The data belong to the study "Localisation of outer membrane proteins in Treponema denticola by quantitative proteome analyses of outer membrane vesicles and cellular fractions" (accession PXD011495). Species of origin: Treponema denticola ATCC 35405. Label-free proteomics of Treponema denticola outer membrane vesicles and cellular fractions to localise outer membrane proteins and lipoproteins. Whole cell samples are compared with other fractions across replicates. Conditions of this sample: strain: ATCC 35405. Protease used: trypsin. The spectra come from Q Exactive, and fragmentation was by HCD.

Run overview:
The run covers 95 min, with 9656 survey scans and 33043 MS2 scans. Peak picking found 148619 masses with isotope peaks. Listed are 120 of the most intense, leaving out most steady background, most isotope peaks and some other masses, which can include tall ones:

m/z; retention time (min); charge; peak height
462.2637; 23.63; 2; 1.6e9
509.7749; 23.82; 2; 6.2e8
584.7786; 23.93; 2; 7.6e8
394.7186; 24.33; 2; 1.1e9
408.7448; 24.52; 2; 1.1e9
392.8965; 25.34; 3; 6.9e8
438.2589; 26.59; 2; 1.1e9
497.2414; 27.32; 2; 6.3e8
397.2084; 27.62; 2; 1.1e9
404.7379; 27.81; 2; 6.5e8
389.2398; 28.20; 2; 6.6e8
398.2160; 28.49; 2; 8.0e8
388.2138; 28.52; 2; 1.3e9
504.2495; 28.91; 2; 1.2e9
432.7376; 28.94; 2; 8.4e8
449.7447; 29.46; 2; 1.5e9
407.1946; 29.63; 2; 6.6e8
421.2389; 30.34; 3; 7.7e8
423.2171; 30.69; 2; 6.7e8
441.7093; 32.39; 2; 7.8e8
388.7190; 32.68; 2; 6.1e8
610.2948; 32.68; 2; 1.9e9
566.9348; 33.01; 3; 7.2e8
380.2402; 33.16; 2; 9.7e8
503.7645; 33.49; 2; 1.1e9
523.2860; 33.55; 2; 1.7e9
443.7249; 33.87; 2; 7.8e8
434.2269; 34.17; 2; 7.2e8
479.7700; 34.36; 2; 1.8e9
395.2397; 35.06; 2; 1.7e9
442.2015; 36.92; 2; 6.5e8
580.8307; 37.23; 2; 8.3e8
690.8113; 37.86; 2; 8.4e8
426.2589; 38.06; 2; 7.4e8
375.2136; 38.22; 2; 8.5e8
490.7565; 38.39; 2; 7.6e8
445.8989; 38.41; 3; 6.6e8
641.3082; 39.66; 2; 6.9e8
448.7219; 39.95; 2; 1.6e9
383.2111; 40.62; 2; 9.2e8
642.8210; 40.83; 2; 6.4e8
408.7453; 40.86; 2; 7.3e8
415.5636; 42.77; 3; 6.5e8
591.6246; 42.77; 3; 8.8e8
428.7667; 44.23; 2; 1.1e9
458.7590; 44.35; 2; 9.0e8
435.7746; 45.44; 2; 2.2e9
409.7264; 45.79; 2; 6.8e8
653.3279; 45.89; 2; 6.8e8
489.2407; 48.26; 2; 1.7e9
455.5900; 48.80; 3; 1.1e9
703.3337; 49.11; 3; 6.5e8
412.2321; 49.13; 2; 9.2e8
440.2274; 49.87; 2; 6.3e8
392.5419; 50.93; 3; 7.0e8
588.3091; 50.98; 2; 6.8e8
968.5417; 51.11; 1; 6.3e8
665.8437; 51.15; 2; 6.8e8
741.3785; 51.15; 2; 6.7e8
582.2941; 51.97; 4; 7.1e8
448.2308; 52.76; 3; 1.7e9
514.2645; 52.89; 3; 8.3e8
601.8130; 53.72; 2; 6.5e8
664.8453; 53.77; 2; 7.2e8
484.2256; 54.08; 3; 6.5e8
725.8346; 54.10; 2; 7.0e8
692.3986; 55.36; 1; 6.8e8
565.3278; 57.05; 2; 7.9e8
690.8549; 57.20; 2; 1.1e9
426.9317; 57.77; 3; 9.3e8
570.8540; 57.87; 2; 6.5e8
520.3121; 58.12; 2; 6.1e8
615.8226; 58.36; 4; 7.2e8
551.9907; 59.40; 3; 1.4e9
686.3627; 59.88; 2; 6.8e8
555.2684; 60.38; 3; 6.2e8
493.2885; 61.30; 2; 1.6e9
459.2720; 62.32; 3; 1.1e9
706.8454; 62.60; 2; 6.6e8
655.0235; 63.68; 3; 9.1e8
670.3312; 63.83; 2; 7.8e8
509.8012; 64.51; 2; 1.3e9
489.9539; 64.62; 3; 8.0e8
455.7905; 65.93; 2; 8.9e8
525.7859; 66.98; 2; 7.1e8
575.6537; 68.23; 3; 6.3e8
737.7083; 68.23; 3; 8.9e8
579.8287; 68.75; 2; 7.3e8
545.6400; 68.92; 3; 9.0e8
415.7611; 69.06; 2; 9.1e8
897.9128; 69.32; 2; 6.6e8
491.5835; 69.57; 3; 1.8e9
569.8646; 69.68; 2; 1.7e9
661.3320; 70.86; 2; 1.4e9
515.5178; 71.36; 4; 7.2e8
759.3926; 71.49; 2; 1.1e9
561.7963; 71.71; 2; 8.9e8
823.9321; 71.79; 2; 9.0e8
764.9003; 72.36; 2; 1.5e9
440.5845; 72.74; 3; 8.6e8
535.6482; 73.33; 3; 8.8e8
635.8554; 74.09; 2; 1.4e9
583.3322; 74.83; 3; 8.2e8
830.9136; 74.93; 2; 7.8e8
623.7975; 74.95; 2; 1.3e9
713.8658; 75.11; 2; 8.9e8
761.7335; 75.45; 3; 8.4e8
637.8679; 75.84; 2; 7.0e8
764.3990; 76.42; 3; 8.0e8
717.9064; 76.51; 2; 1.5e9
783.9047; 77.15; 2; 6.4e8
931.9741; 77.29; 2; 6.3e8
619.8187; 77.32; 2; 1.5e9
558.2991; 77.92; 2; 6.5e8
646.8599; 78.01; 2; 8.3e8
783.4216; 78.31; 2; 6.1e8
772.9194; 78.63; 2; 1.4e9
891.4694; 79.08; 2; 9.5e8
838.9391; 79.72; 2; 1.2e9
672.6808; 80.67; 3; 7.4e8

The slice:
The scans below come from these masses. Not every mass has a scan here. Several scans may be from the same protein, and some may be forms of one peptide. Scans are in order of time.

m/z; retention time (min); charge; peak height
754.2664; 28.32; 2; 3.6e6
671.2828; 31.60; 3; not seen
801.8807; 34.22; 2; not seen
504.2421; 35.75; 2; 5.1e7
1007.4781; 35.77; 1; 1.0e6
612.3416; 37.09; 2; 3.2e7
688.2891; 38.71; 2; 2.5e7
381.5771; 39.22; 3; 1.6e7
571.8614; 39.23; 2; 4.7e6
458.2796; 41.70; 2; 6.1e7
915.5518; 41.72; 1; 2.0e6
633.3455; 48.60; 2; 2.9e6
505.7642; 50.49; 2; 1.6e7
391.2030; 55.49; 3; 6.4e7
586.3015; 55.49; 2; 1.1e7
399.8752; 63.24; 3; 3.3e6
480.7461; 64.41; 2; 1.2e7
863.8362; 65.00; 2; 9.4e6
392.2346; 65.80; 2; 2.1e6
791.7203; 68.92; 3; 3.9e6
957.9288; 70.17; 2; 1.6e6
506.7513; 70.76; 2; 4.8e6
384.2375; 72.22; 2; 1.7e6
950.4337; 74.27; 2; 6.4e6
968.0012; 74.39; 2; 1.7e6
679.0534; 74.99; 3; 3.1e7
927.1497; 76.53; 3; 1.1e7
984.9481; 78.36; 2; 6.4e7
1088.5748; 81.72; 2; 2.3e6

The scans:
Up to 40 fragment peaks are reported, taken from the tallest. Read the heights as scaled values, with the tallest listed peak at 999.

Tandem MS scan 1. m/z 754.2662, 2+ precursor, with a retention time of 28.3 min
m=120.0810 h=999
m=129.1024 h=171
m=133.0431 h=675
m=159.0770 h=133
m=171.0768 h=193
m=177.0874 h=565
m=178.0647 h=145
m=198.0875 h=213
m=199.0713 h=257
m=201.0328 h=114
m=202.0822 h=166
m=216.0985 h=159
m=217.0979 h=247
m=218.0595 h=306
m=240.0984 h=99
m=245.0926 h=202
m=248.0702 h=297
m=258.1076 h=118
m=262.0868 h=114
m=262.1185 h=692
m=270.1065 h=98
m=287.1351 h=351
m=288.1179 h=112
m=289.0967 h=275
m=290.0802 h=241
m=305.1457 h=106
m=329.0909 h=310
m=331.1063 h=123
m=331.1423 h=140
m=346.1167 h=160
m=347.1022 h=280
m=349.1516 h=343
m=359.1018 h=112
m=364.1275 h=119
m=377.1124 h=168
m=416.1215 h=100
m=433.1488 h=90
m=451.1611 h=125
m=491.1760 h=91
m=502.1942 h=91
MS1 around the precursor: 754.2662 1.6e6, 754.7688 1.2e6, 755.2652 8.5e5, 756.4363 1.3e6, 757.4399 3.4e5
Suggested sequence: FNSC[+57.0215]TSC[+57.0215]EGC[+57.0215]QSA (likely, 70%)
Source protein: Ion-translocating oxidoreductase complex subunit B (rnfB, Q73LH0), if the peptide is right
Explained peaks:
120.0810 → imm(F)
133.0431 → imm(C(cam))
159.0770 → y2-H2O
177.0874 → y2
198.0875 → int(QS-H2O)
202.0822 → int(NS)
216.0985 → int(QS)
218.0595 → int(GC[+57.0215])
245.0926 → b2-NH3
248.0702 → int(SC[+57.0215])
262.0868 → int(C[+57.0215]T)
262.1185 → b2
287.1351 → y3-H2O
288.1179 → y3-NH3
289.0967 → int(C[+57.0215]Q)
290.0802 → int(C[+57.0215]E)
305.1457 → y3
329.0909 → int(C[+57.0215]EG-H2O)
331.1423 → b3-H2O
346.1167 → int(GC[+57.0215]Q)
347.1022 → int(C[+57.0215]EG)
349.1516 → b3
359.1018 → int(SC[+57.0215]E-H2O)
377.1124 → int(SC[+57.0215]E)
433.1488 → int(GC[+57.0215]QS)
491.1760 → b4-H2O

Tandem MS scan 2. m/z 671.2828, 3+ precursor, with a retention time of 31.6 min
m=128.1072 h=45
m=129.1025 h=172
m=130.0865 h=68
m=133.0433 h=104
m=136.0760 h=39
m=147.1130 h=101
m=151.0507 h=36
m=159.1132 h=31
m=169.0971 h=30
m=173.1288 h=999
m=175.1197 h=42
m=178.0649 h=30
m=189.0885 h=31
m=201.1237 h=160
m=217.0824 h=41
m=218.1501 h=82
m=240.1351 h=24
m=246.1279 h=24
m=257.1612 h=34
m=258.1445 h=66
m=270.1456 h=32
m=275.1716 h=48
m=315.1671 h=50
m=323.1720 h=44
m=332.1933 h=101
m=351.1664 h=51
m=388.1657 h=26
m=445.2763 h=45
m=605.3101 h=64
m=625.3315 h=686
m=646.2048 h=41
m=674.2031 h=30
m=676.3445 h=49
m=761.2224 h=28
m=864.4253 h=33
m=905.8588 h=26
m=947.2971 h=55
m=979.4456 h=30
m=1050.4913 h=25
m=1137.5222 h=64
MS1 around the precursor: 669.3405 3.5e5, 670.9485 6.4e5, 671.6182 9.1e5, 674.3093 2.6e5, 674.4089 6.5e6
Suggested sequence: no confident match

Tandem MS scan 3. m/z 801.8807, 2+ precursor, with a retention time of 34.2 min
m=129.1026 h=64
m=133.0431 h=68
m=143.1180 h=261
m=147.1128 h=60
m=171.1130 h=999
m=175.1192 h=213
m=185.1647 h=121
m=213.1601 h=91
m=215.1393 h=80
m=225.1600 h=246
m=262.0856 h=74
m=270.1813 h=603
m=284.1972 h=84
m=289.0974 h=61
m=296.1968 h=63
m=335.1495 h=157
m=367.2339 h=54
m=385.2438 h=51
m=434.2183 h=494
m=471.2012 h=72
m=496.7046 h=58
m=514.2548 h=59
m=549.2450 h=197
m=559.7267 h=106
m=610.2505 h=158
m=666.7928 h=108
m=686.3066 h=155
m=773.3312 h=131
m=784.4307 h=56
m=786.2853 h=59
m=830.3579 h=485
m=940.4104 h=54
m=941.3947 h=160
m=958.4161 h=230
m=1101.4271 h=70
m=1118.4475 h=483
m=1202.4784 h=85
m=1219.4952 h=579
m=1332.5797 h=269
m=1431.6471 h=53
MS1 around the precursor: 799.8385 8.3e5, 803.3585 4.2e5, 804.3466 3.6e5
Suggested sequence: VAVLTC[+57.0215]QGSHDVC[+57.0215]R selected as M+1 (near certain, 99%)
Source protein: Ion-translocating oxidoreductase complex subunit B (rnfB, Q73LH0)
Explained peaks:
133.0431 → imm(C(cam))
143.1180 → a2
171.1130 → b2
175.1192 → y1
185.1647 → int(VL-CO)
213.1601 → int(VL)
215.1393 → int(LT)
262.0856 → int(TC[+57.0215])
270.1813 → b3
284.1972 → int(AVL)
289.0974 → int(C[+57.0215]Q)
335.1495 → y2
385.2438 → int(AVLT)
434.2183 → y3
471.2012 → y8-NH3++
549.2450 → y4
559.7267 → y9++
610.2505 → y10++
666.7928 → y11++
686.3066 → y5
773.3312 → y6
830.3579 → y7
940.4104 → y8-H2O
941.3947 → y8-NH3
958.4161 → y8
1101.4271 → y9-NH3
1118.4475 → y9
1202.4784 → y10-NH3
1219.4952 → y10
1332.5797 → y11
1431.6471 → y12

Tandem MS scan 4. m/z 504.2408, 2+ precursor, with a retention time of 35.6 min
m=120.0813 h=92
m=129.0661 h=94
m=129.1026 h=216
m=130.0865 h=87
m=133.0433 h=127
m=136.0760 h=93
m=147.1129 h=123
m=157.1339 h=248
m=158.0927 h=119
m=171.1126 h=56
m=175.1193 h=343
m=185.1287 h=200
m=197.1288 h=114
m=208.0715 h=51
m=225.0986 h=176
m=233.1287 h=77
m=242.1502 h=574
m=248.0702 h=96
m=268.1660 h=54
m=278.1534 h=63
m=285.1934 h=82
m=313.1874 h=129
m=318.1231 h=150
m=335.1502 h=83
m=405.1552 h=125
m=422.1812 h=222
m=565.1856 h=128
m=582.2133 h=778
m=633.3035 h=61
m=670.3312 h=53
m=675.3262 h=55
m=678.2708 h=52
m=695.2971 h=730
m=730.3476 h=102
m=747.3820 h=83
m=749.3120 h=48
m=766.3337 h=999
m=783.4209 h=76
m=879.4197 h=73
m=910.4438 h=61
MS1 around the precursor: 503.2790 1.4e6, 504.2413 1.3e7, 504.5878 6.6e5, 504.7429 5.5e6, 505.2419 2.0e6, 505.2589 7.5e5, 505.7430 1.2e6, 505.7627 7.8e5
Suggested sequence: GAIALC[+57.0215]SC[+57.0215]R (near certain, 99%)
Source protein: Ion-translocating oxidoreductase complex subunit B (rnfB, Q73LH0)
Explained peaks:
129.0661 → b2
133.0433 → imm(C(cam))
157.1339 → int(AI-CO)
158.0927 → y1-NH3
175.1193 → y1
185.1287 → int(AI)
242.1502 → b3
248.0702 → int(C[+57.0215]S)
285.1934 → a4
313.1874 → b4
318.1231 → y2-NH3
335.1502 → y2
405.1552 → y3-NH3
422.1812 → y3
565.1856 → y4-NH3
582.2133 → y4
678.2708 → y5-NH3
695.2971 → y5
749.3120 → y6-NH3
766.3337 → y6
879.4197 → y7

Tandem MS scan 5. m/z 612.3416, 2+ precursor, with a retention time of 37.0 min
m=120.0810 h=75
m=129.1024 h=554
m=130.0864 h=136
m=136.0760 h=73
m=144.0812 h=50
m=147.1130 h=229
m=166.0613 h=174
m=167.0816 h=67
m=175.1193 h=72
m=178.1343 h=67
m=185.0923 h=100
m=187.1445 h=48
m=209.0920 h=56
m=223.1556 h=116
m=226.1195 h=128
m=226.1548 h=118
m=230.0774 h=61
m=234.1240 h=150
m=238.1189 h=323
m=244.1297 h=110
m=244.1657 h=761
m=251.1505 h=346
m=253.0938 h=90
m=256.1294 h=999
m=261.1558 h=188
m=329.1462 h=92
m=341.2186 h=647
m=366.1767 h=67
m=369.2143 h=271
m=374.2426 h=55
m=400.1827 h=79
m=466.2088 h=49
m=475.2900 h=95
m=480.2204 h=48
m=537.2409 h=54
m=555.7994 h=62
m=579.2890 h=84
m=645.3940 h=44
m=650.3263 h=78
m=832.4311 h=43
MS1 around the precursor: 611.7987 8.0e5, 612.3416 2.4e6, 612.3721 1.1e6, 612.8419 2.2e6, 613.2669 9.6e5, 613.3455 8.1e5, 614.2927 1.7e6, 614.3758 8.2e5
Suggested sequence: LHDNVAVTLNK (near certain, 99%)
Source protein: Inosine-5'-monophosphate dehydrogenase (guaB, Q73JB0)
Explained peaks:
129.1024 → y1-H2O
130.0864 → y1-NH3
147.1130 → y1
223.1556 → a2
244.1297 → y2-NH3
251.1505 → b2
261.1558 → y2
329.1462 → int(DNV)
366.1767 → b3
374.2426 → y3
400.1827 → int(DNVA)
475.2900 → y4
480.2204 → b4
555.7994 → y10++
579.2890 → b5
645.3940 → y6
650.3263 → b6
832.4311 → b8-H2O

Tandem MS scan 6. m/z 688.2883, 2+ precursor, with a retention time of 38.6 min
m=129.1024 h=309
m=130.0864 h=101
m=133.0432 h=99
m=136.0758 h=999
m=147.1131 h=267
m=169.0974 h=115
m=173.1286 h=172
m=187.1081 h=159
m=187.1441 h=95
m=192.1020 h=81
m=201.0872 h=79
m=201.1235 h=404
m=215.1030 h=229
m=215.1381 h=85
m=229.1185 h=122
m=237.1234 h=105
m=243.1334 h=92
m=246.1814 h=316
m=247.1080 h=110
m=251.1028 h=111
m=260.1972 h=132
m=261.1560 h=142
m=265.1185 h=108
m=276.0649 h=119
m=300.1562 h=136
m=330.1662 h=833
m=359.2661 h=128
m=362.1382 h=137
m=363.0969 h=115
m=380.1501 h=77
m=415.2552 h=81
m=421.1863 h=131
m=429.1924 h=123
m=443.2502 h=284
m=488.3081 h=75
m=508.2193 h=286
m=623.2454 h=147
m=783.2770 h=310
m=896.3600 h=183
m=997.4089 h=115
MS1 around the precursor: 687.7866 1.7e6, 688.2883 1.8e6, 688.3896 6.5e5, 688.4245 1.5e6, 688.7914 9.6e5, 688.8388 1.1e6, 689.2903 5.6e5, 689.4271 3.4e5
Suggested sequence: VDYTLC[+57.0215]DSC[+57.0215]NK selected as M+1 (near certain, 99%)
Source protein: Ion-translocating oxidoreductase complex subunit B (rnfB, Q73LH0)
Explained peaks:
129.1024 → y1-H2O
130.0864 → y1-NH3
133.0432 → imm(C(cam))
136.0758 → imm(Y)
147.1131 → y1
187.1081 → a2
215.1030 → b2
261.1560 → y2
363.0969 → int(C[+57.0215]DS)
421.1863 → y3
508.2193 → y4
623.2454 → y5
783.2770 → y6
896.3600 → y7
997.4089 → y8

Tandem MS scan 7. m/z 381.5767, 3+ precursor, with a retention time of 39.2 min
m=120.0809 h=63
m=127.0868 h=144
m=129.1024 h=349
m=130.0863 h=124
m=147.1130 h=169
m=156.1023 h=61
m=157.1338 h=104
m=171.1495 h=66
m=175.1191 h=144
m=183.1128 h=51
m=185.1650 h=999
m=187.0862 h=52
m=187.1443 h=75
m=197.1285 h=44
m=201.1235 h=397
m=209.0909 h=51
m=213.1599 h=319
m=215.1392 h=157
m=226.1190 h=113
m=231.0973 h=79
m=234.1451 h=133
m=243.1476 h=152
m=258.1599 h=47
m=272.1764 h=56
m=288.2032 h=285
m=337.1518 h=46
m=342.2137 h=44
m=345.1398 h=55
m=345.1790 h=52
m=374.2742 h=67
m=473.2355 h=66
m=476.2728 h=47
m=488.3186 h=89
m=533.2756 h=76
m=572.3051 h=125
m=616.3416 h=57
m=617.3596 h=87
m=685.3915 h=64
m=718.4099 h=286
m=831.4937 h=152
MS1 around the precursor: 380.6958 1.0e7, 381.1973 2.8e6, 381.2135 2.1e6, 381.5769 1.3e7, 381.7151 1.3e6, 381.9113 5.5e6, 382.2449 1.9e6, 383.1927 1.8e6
Suggested sequence: VLVLTENKVK (near certain, 99%)
Source protein: Ion-translocating oxidoreductase complex subunit B (rnfB, Q73LH0)
Explained peaks:
129.1024 → y1-H2O
130.0863 → y1-NH3
147.1130 → y1
185.1650 → a2
187.1443 → int(LT-CO)
197.1285 → int(LT-H2O)
213.1599 → b2
215.1392 → int(LT)
231.0973 → int(TE)
243.1476 → int(NK)
342.2137 → int(NKV)
345.1398 → int(TEN)
374.2742 → y3
473.2355 → int(TENK)
488.3186 → y4
617.3596 → y5
718.4099 → y6
831.4937 → y7

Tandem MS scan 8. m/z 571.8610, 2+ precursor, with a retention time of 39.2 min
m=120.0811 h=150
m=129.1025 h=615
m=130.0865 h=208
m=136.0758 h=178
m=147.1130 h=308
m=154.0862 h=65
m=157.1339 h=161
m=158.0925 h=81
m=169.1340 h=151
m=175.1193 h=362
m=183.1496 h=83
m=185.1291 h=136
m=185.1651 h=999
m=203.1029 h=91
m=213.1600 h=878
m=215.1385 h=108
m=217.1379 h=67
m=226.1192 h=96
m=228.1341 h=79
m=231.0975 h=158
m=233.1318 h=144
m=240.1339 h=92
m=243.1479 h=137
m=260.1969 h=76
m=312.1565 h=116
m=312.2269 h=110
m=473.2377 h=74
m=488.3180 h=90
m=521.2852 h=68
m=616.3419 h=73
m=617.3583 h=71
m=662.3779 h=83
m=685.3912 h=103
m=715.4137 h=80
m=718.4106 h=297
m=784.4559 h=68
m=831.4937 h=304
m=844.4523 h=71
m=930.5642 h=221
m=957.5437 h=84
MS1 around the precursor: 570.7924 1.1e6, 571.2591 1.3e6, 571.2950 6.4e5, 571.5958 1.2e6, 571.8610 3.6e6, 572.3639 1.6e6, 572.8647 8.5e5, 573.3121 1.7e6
The same neutral mass as scan 7, in a different charge state and at about the same time. Recurring here: scan 7's b2, y1, y4, y5, y6 and y7.
Suggested sequence: VLVLTENKVK (near certain, 99%)
Source protein: Ion-translocating oxidoreductase complex subunit B (rnfB, Q73LH0)
Explained peaks:
129.1025 → y1-H2O
130.0865 → y1-NH3
147.1130 → y1
185.1651 → a2
203.1029 → int(TE-CO)
213.1600 → b2
215.1385 → int(LT)
231.0975 → int(TE)
312.2269 → b3
473.2377 → int(TENK)
488.3180 → y4
617.3583 → y5
718.4106 → y6
831.4937 → y7
930.5642 → y8
Probable co-eluting peptide: AILEVESPKR (2+), giving y1 175.1193, b2 185.1291, y5 616.3419, y6 715.4137, y7 844.4523, y8 957.5437

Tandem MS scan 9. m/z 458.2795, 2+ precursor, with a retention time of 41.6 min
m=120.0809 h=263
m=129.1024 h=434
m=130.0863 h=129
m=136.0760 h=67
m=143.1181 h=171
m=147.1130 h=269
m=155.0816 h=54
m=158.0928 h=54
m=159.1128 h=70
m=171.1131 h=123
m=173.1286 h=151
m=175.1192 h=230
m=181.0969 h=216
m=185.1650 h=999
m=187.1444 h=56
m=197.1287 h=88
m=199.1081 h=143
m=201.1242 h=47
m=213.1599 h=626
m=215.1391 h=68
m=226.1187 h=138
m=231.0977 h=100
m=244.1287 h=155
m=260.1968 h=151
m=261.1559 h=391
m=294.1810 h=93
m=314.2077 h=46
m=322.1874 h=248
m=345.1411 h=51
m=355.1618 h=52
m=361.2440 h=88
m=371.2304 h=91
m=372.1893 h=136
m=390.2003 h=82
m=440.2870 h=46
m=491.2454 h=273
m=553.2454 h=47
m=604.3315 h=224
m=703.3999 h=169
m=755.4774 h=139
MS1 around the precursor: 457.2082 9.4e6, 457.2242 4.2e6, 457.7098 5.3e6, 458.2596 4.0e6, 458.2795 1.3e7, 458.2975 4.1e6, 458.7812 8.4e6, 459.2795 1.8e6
Relative to scan 8, this peptide measures about 227.16 Da lighter. Shared peaks include scan 8's b2 and y1. Shifted by that mass: scan 8's y4 to 261.1559 (y2 here), y5 to 390.2003 (y3 here), y6 to 491.2454 (y4 here), y7 to 604.3315 (y5 here), y8 to 703.3999 (y6 here).
Suggested sequence: VLVLTENK (near certain, 99%)
Source protein: Ion-translocating oxidoreductase complex subunit B (rnfB, Q73LH0)
Explained peaks:
129.1024 → y1-H2O
130.0863 → y1-NH3
147.1130 → y1
185.1650 → a2
187.1444 → int(LT-CO)
197.1287 → int(LT-H2O)
213.1599 → b2
215.1391 → int(LT)
231.0977 → int(TE)
244.1287 → y2-NH3
261.1559 → y2
314.2077 → int(VLT)
345.1411 → int(TEN)
372.1893 → y3-H2O
390.2003 → y3
491.2454 → y4
604.3315 → y5
703.3999 → y6

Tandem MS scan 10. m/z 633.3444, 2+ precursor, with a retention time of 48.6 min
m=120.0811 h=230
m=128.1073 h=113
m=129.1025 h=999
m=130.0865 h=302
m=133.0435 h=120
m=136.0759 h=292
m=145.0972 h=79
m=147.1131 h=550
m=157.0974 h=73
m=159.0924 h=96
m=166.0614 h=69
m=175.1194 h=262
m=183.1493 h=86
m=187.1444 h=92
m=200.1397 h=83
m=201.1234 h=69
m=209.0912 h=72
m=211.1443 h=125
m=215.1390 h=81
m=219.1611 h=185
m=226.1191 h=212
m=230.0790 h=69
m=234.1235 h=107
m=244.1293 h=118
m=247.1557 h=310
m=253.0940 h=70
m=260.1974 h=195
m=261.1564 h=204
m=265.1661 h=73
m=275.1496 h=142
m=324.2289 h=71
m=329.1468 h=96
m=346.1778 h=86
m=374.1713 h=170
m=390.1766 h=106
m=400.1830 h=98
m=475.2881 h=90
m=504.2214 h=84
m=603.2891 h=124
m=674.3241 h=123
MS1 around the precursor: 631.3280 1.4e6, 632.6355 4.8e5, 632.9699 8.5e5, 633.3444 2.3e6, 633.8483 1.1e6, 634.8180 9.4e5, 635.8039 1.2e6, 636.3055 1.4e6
Suggested sequence: [+42.0106]-LHDNVAVTLNK (long shot, 35%)
Source protein: Inosine-5'-monophosphate dehydrogenase (guaB, Q73JB0), if the peptide is right
Explained peaks:
128.1073 → a1
129.1025 → y1-H2O
130.0865 → y1-NH3
147.1131 → y1
244.1293 → y2-NH3
261.1564 → y2
265.1661 → a2
275.1496 → b2-H2O
329.1468 → int(DNV)
390.1766 → b3-H2O
400.1830 → int(DNVA)
475.2881 → y4
504.2214 → b4-H2O
603.2891 → b5-H2O
674.3241 → b6-H2O

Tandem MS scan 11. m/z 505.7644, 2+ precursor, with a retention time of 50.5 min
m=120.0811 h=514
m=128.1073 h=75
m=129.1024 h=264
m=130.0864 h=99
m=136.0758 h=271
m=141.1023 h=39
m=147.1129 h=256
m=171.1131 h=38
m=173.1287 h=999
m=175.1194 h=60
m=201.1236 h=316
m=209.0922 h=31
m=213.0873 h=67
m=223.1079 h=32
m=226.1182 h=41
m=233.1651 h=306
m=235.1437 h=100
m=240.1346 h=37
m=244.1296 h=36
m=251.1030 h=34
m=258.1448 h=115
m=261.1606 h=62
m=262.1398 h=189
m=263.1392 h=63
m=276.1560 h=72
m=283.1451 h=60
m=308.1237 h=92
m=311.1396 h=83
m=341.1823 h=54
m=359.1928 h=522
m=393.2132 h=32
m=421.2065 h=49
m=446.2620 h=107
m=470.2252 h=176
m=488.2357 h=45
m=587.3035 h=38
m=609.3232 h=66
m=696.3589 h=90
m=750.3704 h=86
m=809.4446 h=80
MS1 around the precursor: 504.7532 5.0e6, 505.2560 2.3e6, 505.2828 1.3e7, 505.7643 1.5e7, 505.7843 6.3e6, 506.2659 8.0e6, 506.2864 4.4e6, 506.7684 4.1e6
Suggested sequence: IFYVEPDK (near certain, 99%)
Source protein: Ion-translocating oxidoreductase complex subunit B (rnfB, Q73LH0)
Explained peaks:
120.0811 → imm(F)
129.1024 → y1-H2O
130.0864 → y1-NH3
136.0758 → imm(Y)
147.1129 → y1
213.0873 → int(PD)
233.1651 → a2
235.1437 → int(YV-CO)
244.1296 → y2-H2O
261.1606 → b2
262.1398 → y2
263.1392 → int(YV)
283.1451 → int(FY-CO)
311.1396 → int(FY)
341.1823 → y3-H2O
359.1928 → y3
470.2252 → y4-H2O
488.2357 → y4
587.3035 → y5
750.3704 → y6
Probable co-eluting peptide: TVLSYGLEK (2+), giving b2 201.1236, y2 276.1560, y4 446.2620, y5 609.3232, y6 696.3589, y7 809.4446

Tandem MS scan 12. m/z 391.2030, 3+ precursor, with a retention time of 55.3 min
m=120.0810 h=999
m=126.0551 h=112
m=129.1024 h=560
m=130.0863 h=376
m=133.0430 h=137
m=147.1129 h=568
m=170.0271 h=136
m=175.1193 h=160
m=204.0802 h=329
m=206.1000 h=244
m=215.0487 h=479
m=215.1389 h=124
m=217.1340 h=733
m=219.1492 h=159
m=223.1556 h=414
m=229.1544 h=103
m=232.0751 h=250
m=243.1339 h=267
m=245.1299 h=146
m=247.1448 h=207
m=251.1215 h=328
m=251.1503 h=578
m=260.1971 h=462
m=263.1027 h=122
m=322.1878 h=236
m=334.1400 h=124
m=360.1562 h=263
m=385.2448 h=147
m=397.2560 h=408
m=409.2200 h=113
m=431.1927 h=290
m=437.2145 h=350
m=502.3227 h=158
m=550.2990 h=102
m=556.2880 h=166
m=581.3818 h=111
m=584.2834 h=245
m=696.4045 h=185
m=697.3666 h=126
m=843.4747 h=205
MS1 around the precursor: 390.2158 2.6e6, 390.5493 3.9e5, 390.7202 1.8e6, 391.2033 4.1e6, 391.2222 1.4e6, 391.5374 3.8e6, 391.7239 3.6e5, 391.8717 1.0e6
Suggested sequence: AC[+57.0215]PFDAIHIK (near certain, 99%)
Source protein: Ion-translocating oxidoreductase complex subunit B (rnfB, Q73LH0)
Explained peaks:
120.0810 → imm(F)
129.1024 → y1-H2O
130.0863 → y1-NH3
133.0430 → imm(C(cam))
147.1129 → y1
204.0802 → a2
232.0751 → b2
260.1971 → y2
322.1878 → int(AIH)
334.1400 → int(FDA)
360.1562 → int(PFD)
397.2560 → y3
431.1927 → int(PFDA)
437.2145 → int(DAIH)
581.3818 → y5
696.4045 → y6
843.4747 → y7

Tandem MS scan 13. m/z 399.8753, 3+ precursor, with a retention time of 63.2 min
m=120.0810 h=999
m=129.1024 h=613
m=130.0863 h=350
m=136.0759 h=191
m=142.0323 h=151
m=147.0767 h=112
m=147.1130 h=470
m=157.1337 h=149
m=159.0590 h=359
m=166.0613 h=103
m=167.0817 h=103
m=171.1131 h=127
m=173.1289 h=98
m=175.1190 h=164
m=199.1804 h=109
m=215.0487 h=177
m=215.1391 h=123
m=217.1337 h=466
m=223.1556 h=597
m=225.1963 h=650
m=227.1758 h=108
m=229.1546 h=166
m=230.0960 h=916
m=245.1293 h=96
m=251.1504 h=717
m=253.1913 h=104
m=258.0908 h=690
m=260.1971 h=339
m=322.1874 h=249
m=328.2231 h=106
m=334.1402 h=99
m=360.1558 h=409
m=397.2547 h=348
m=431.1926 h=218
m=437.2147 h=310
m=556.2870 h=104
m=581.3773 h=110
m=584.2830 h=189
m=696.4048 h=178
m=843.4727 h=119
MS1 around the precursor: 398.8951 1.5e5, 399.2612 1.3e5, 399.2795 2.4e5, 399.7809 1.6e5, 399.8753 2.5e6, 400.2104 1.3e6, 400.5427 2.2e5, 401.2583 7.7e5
Compared with scan 12, the neutral mass is about 26.02 Da heavier. The peaks in common include that scan's y1, y2, y3, y5, y6 and y7. Shifted by that mass: that scan's b2 to 258.0908.
Suggested sequence: [+26.0157]-AC[+57.0215]PFDAIHIK (very likely, 85%)
Source protein: Ion-translocating oxidoreductase complex subunit B (rnfB, Q73LH0)
Explained peaks:
120.0810 → imm(F)
129.1024 → y1-H2O
130.0863 → y1-NH3
147.1130 → y1
230.0960 → a2
258.0908 → b2
260.1971 → y2
322.1874 → int(AIH)
334.1402 → int(FDA)
360.1558 → int(PFD)
397.2547 → y3
431.1926 → int(PFDA)
437.2147 → int(DAIH)
581.3773 → y5
696.4048 → y6
843.4727 → y7

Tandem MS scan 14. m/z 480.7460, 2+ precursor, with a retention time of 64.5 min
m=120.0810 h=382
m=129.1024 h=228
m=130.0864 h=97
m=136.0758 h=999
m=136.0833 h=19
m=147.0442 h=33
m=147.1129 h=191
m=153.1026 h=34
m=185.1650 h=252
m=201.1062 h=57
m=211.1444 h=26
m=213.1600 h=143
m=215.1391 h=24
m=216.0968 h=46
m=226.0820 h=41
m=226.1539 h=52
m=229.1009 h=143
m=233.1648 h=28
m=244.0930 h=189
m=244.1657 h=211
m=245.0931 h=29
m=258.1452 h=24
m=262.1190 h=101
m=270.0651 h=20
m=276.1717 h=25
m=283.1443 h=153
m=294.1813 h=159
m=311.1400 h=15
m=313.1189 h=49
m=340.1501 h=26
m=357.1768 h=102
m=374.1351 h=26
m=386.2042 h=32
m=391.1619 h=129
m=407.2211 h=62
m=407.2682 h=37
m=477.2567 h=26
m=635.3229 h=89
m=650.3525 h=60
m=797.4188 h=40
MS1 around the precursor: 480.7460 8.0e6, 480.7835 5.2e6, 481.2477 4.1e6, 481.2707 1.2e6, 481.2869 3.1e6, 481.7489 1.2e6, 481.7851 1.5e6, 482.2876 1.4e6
Suggested sequence: YFNELFK (near certain, 99%)
Source protein: M23/M37 peptidase domain protein (TDE_0110, Q73RH8)
Explained peaks:
120.0810 → imm(F)
129.1024 → y1-H2O
130.0864 → y1-NH3
136.0758 → imm(Y)
147.1129 → y1
216.0968 → int(NE-CO)
226.0820 → int(NE-H2O)
244.0930 → int(NE)
262.1190 → int(FN)
276.1717 → y2-H2O
283.1443 → a2
294.1813 → y2
311.1400 → b2
357.1768 → int(NEL)
391.1619 → int(FNE)
407.2682 → y3
650.3525 → y5
797.4188 → y6

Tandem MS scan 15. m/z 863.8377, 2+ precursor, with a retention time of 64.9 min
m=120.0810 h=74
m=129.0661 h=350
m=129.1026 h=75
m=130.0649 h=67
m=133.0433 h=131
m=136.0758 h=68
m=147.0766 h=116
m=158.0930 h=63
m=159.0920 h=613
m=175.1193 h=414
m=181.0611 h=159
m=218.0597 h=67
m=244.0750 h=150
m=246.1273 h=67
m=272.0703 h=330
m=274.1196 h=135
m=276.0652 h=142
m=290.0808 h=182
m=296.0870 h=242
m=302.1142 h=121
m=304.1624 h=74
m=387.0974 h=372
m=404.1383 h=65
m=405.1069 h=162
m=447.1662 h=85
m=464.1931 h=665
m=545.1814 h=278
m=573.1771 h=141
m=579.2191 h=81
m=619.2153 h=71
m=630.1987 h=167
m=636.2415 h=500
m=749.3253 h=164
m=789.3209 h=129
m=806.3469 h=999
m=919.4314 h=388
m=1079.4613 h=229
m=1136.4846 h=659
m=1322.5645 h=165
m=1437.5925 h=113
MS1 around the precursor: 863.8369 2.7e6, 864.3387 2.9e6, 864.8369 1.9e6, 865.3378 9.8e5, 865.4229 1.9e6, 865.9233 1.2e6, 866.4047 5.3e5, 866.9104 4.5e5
Suggested sequence: EC[+57.0215]DWGC[+57.0215]IGLGDC[+57.0215]ER (near certain, 99%)
Source protein: Ion-translocating oxidoreductase complex subunit B (rnfB, Q73LH0)
Explained peaks:
133.0433 → imm(C(cam))
158.0930 → y1-NH3
159.0920 → imm(W)
175.1193 → y1
218.0597 → int(GC[+57.0215])
272.0703 → b2-H2O
274.1196 → int(DW-CO)
276.0652 → int(C[+57.0215]D)
290.0808 → b2
302.1142 → int(DW)
304.1624 → y2
387.0974 → b3-H2O
404.1383 → int(WGC[+57.0215])
405.1069 → b3
447.1662 → y3-NH3
464.1931 → y3
573.1771 → b4-H2O
579.2191 → y4
619.2153 → y5-NH3
630.1987 → b5-H2O
636.2415 → y5
749.3253 → y6
789.3209 → y7-NH3
806.3469 → y7
919.4314 → y8
1079.4613 → y9
1136.4846 → y10
1322.5645 → y11
1437.5925 → y12

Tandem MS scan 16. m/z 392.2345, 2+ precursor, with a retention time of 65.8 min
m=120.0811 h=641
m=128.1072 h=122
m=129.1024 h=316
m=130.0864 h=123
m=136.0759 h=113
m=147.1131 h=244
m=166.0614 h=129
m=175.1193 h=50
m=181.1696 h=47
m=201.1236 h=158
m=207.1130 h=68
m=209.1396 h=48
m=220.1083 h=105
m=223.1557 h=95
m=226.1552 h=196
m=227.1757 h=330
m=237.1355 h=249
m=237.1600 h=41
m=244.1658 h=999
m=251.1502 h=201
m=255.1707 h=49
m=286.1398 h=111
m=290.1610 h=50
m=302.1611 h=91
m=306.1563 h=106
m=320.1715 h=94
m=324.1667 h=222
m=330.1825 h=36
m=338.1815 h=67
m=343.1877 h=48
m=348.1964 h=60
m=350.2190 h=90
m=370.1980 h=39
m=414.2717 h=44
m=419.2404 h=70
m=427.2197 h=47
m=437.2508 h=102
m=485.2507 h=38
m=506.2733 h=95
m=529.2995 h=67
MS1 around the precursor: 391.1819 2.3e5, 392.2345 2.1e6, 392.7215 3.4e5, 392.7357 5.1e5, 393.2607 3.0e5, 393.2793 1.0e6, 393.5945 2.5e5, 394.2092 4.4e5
Suggested sequence: [+42.0106]-VIDGIPK (very likely, 90%)
Source protein: Ion-translocating oxidoreductase complex subunit B (rnfB, Q73LH0)
Explained peaks:
129.1024 → y1-H2O
130.0864 → y1-NH3
147.1131 → y1
226.1552 → y2-H2O
227.1757 → a2
237.1600 → b2-H2O
244.1658 → y2
255.1707 → b2
286.1398 → int(IDG)
370.1980 → b3
414.2717 → y4
427.2197 → b4
529.2995 → y5

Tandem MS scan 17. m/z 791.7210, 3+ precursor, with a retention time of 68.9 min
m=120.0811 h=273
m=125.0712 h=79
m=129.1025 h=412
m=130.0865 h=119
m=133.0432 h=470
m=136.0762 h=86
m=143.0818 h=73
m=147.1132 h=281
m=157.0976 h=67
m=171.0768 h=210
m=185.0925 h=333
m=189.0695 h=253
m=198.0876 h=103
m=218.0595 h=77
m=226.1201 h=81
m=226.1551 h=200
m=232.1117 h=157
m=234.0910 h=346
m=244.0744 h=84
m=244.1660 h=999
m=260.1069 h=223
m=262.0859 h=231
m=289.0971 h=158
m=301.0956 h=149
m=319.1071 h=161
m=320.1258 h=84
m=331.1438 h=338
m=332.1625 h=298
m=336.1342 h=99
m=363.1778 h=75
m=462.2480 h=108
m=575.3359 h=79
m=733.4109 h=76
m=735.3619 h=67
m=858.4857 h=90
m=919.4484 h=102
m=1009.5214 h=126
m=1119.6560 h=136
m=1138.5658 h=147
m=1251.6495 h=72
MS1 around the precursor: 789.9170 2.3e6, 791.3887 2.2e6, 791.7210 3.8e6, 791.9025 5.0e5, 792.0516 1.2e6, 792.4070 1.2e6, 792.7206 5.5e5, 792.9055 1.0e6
Suggested sequence: C[+57.0215]TGC[+57.0215]AVC[+57.0215]VALC[+57.0215]PQHVLTTVPK selected as M+2 (very likely, 90%)
Source protein: Ion-translocating oxidoreductase complex subunit B (rnfB, Q73LH0)
Explained peaks:
129.1025 → y1-H2O
130.0865 → y1-NH3
133.0432 → a1
147.1132 → y1
226.1551 → y2-H2O
234.0910 → a2
244.0744 → b2-H2O
244.1660 → y2
262.0859 → b2
289.0971 → int(GC[+57.0215]A)
301.0956 → b3-H2O
319.1071 → b3
331.1438 → int(C[+57.0215]AV)
363.1778 → int(PQH)
462.2480 → int(PQHV)
1119.6560 → y10

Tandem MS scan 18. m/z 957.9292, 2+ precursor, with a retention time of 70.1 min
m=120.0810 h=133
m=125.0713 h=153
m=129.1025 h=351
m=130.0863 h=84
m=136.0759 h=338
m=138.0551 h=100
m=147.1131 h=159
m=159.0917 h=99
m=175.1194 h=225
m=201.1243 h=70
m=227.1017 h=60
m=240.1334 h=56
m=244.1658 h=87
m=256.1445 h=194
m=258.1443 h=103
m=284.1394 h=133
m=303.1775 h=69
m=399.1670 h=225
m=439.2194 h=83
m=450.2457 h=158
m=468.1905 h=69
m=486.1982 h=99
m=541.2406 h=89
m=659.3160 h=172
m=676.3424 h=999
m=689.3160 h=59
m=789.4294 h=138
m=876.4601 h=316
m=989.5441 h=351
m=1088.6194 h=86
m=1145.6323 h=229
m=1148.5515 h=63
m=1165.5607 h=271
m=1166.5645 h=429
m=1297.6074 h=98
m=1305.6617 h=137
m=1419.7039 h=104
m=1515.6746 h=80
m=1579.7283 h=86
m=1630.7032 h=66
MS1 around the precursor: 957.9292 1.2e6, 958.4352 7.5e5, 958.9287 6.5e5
Suggested sequence: STM[+15.9949]C[+57.0215]NC[+57.0215]GVLSIPEFQR (near certain, 99%)
Source protein: Inosine-5'-monophosphate dehydrogenase (guaB, Q73JB0)
Explained peaks:
120.0810 → imm(F)
175.1194 → y1
201.1243 → int(LS)
227.1017 → int(PE)
303.1775 → y2
450.2457 → y3
659.3160 → y5-NH3
676.3424 → y5
789.4294 → y6
876.4601 → y7
989.5441 → y8
1088.6194 → y9
1145.6323 → y10
1305.6617 → y11
1419.7039 → y12
1579.7283 → y13

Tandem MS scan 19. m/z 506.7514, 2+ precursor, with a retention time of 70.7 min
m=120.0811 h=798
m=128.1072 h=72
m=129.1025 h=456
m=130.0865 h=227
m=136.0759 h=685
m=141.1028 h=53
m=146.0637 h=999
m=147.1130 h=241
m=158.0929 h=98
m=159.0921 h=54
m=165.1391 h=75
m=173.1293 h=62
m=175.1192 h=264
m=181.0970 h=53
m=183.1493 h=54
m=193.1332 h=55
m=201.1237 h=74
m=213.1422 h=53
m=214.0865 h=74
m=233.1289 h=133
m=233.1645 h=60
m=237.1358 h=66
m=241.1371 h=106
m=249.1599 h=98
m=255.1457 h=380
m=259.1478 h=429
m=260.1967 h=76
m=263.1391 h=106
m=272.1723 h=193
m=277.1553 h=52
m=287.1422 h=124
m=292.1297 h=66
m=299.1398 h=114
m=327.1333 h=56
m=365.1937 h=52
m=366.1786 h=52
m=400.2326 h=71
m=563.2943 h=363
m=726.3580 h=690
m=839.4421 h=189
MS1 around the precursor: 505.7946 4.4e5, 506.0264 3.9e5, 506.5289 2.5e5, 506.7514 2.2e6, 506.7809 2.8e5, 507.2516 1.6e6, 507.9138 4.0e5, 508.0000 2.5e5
Suggested sequence: [+42.0106]-MLGFFNNK (toss-up, 45%)
Source protein: Uncharacterized protein (TDE_1474, Q73MN4), if the peptide is right
Explained peaks:
120.0811 → imm(F)
129.1025 → y1-H2O
130.0865 → y1-NH3
146.0637 → a1
147.1130 → y1
259.1478 → a2
287.1422 → b2
726.3580 → y6
839.4421 → y7

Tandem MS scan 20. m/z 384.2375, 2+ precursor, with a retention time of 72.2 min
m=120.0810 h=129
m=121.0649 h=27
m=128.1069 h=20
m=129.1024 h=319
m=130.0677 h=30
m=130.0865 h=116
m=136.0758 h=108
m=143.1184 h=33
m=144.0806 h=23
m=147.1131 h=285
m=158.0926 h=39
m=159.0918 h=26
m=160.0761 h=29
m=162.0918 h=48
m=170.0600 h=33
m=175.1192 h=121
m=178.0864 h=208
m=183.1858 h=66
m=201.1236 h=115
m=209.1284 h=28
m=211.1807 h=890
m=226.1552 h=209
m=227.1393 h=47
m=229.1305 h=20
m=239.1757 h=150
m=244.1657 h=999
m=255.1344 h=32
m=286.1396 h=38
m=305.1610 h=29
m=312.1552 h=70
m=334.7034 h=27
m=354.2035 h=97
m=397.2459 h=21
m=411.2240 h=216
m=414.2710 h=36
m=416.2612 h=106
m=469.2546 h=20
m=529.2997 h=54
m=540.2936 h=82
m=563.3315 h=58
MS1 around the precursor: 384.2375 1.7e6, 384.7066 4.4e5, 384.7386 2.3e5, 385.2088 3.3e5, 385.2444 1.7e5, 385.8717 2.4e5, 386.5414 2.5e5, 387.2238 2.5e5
Compared with scan 16, the neutral mass is about 15.99 Da lighter. Recurring here: that scan's y1, y2, y4 and y5. Moved by the same mass: scan 16's b2 to 239.1757, b3 to 354.2035, b4 to 411.2240.
Suggested sequence: [+26.0157]-VIDGIPK (very likely, 90%)
Source protein: Ion-translocating oxidoreductase complex subunit B (rnfB, Q73LH0)
Explained peaks:
129.1024 → y1-H2O
130.0865 → y1-NH3
147.1131 → y1
211.1807 → a2
226.1552 → y2-H2O
227.1393 → y2-NH3
239.1757 → b2
244.1657 → y2
286.1396 → int(IDG)
354.2035 → b3
397.2459 → y4-NH3
411.2240 → b4
414.2710 → y4
529.2997 → y5

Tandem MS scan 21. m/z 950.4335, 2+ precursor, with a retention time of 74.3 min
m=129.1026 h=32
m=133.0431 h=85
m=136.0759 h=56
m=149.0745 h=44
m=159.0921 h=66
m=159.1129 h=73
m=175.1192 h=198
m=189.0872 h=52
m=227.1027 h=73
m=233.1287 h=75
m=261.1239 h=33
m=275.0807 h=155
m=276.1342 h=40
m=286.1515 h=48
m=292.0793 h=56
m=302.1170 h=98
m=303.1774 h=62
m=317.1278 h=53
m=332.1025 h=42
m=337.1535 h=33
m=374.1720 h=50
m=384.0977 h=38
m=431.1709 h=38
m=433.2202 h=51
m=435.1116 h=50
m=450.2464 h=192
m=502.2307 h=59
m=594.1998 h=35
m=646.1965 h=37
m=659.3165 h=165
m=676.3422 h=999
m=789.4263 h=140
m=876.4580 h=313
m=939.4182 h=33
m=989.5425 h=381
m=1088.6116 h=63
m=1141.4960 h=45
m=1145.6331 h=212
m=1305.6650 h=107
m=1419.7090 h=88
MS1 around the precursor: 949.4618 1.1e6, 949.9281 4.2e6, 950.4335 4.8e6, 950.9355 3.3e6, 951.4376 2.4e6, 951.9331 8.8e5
Suggested sequence: STMC[+57.0215]NC[+57.0215]GVLSIPEFQR selected as M+1 (near certain, 99%)
Source protein: Inosine-5'-monophosphate dehydrogenase (guaB, Q73JB0)
Explained peaks:
133.0431 → imm(C(cam))
175.1192 → y1
189.0872 → b2
227.1027 → int(PE)
275.0807 → int(C[+57.0215]N)
276.1342 → int(FQ)
286.1515 → y2-NH3
292.0793 → int(MC[+57.0215])
302.1170 → b3-H2O
303.1774 → y2
317.1278 → int(C[+57.0215]GV)
332.1025 → int(NC[+57.0215]G)
374.1720 → int(PEF)
431.1709 → int(NC[+57.0215]GV)
433.2202 → y3-NH3
435.1116 → int(C[+57.0215]NC[+57.0215])
450.2464 → y3
502.2307 → int(PEFQ)
594.1998 → b5
659.3165 → y5-NH3
676.3422 → y5
789.4263 → y6
876.4580 → y7
989.5425 → y8
1088.6116 → y9
1145.6331 → y10
1305.6650 → y11
1419.7090 → y12

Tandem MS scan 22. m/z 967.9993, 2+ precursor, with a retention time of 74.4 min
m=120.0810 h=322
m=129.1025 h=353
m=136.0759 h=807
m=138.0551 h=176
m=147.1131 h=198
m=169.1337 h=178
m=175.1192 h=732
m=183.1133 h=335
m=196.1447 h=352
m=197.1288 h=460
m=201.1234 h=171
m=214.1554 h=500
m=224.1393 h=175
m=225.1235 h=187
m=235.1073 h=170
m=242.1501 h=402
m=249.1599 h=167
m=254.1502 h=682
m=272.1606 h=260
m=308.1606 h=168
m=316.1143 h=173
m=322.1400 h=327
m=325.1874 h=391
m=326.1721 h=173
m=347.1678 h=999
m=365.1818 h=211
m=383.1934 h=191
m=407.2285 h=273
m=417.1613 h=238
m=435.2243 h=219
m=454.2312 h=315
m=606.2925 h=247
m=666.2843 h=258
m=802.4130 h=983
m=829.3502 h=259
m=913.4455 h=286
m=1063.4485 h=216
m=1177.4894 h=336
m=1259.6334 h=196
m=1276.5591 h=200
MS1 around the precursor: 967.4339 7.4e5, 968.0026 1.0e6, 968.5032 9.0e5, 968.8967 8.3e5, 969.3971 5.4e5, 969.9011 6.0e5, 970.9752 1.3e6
Suggested sequence: LSAYLQDTIQPVQEMAK (very likely, 90%)
Source protein: M23/M37 peptidase domain protein (TDE_0110, Q73RH8)
Explained peaks:
129.1025 → y1-H2O
136.0759 → imm(Y)
147.1131 → y1
183.1133 → b2-H2O
201.1234 → b2
254.1502 → b3-H2O
272.1606 → b3
322.1400 → int(SAY)
325.1874 → int(QPV)
407.2285 → a4
435.2243 → b4
454.2312 → int(PVQE)
606.2925 → y5
802.4130 → y7
913.4455 → y8-NH3
1259.6334 → y11

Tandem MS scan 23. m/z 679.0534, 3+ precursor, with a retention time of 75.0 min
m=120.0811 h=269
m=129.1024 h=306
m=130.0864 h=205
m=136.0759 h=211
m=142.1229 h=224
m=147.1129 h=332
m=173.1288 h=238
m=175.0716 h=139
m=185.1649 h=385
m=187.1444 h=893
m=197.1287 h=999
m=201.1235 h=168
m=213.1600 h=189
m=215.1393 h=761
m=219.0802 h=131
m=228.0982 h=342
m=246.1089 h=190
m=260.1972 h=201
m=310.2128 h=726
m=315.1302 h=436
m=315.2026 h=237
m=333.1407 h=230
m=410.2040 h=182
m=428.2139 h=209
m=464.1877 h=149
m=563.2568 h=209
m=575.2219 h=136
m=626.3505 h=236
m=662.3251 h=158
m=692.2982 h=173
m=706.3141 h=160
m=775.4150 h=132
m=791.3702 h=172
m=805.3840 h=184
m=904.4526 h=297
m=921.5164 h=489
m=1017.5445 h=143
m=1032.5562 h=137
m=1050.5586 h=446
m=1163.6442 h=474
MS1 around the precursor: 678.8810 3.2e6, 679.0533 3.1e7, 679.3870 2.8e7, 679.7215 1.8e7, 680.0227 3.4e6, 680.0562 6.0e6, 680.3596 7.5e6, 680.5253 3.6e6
Suggested sequence: ITLVSSASIIEGGPHDVVLK (very likely, 90%)
Source protein: Inosine-5'-monophosphate dehydrogenase (guaB, Q73JB0)
Explained peaks:
129.1024 → y1-H2O
130.0864 → y1-NH3
147.1129 → y1
173.1288 → int(SI-CO)
175.0716 → int(SS)
185.1649 → int(LV-CO)
187.1444 → a2
197.1287 → b2-H2O
201.1235 → int(SI)
213.1600 → int(LV)
215.1393 → b2
228.0982 → int(SSA-H2O)
246.1089 → int(SSA)
260.1972 → y2
310.2128 → b3-H2O
333.1407 → int(SSAS)
921.5164 → y9
1032.5562 → y10-H2O
1050.5586 → y10
1163.6442 → y11

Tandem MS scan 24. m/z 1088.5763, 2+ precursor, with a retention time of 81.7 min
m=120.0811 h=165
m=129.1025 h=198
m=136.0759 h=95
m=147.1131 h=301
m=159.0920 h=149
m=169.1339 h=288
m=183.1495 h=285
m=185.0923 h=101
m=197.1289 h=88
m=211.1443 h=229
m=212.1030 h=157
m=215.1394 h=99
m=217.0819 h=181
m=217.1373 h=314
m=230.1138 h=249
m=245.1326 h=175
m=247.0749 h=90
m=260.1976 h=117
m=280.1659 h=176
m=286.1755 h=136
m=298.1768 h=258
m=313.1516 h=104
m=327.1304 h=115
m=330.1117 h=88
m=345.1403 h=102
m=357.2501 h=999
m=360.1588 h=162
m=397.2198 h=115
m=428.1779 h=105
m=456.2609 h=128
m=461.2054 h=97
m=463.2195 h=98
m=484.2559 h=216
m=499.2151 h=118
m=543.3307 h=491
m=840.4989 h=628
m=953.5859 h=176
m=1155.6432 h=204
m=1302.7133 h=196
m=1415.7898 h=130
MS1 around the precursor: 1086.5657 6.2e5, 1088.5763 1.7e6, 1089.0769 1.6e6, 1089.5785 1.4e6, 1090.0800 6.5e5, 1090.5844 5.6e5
Suggested sequence: LMDTQTALFSDIPSLWPIK (near certain, 99%)
Source protein: M23/M37 peptidase domain protein (TDE_0110, Q73RH8)
Explained peaks:
120.0811 → imm(F)
129.1025 → y1-H2O
147.1131 → y1
159.0920 → imm(W)
183.1495 → int(IP-CO)
185.0923 → int(PS)
211.1443 → int(IP)
212.1030 → int(TQ-H2O)
217.0819 → int(DT)
217.1373 → a2
230.1138 → int(TQ)
245.1326 → b2
247.0749 → int(MD)
260.1976 → y2
280.1659 → int(IPS-H2O)
286.1755 → int(TAL)
298.1768 → int(IPS)
327.1304 → int(DTQ-H2O)
345.1403 → int(DTQ)
357.2501 → y3
360.1588 → b3
461.2054 → b4
463.2195 → int(LFSD)
484.2559 → int(PSLW)
543.3307 → y4
840.4989 → y7
953.5859 → y8
1155.6432 → y10
1302.7133 → y11
1415.7898 → y12

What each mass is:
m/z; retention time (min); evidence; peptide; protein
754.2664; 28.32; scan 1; FNSC[+57.0215]TSC[+57.0215]EGC[+57.0215]QSA (uncertain); rnfB, if the peptide is right
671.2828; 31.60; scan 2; unlabelled; -
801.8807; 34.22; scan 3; VAVLTC[+57.0215]QGSHDVC[+57.0215]R selected as M+1; rnfB
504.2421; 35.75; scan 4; GAIALC[+57.0215]SC[+57.0215]R; rnfB
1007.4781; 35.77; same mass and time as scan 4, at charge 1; GAIALC[+57.0215]SC[+57.0215]R; rnfB
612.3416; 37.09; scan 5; LHDNVAVTLNK; guaB
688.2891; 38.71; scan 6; VDYTLC[+57.0215]DSC[+57.0215]NK selected as M+1; rnfB
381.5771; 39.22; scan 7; VLVLTENKVK; rnfB
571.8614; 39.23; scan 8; VLVLTENKVK; rnfB
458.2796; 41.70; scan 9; VLVLTENK; rnfB
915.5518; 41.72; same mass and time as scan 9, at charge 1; VLVLTENK; rnfB
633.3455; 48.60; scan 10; [+42.0106]-LHDNVAVTLNK (only a guess); guaB, if the peptide is right
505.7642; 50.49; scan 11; IFYVEPDK; rnfB
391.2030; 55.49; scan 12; AC[+57.0215]PFDAIHIK; rnfB
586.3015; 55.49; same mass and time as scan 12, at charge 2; AC[+57.0215]PFDAIHIK; rnfB
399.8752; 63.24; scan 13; [+26.0157]-AC[+57.0215]PFDAIHIK; rnfB
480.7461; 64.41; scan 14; YFNELFK; M23/M37 peptidase domain protein (Q73RH8)
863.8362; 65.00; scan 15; EC[+57.0215]DWGC[+57.0215]IGLGDC[+57.0215]ER; rnfB
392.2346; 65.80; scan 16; [+42.0106]-VIDGIPK; rnfB
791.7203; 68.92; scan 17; C[+57.0215]TGC[+57.0215]AVC[+57.0215]VALC[+57.0215]PQHVLTTVPK selected as M+2; rnfB
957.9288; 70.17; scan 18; STM[+15.9949]C[+57.0215]NC[+57.0215]GVLSIPEFQR; guaB
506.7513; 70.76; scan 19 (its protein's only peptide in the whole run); [+42.0106]-MLGFFNNK (only a guess); Uncharacterized protein (Q73MN4), if the peptide is right (rests on one peptide)
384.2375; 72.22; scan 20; [+26.0157]-VIDGIPK; rnfB
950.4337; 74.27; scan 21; STMC[+57.0215]NC[+57.0215]GVLSIPEFQR selected as M+1; guaB
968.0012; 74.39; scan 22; LSAYLQDTIQPVQEMAK; M23/M37 peptidase domain protein (Q73RH8)
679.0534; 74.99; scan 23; ITLVSSASIIEGGPHDVVLK; guaB
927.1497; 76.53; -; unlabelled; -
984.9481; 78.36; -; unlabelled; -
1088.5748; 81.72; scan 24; LMDTQTALFSDIPSLWPIK; M23/M37 peptidase domain protein (Q73RH8)

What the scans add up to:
- Scans 3, 4, 6, 7, 8, 9, 11, 12, 13, 15, 16, 17 and 20: 10 peptides of Ion-translocating oxidoreductase complex subunit B (rnfB, Q73LH0). These scans cover residues 28-35, 99-112, 135-158, 170-190, 194-202, 234-251 and 260-269 of its 282 residues. Scan 1 may belong here too.
- Scans 5, 18, 21 and 23: 3 peptides of Inosine-5'-monophosphate dehydrogenase (guaB, Q73JB0). These scans cover residues 443-453, 456-471 and 475-494 of its 504 residues. Scan 10 may belong here too.
- Scans 14, 22 and 24: 3 peptides of M23/M37 peptidase domain protein (TDE_0110, Q73RH8). These scans cover residues 17-23 and 177-212 of its 343 residues.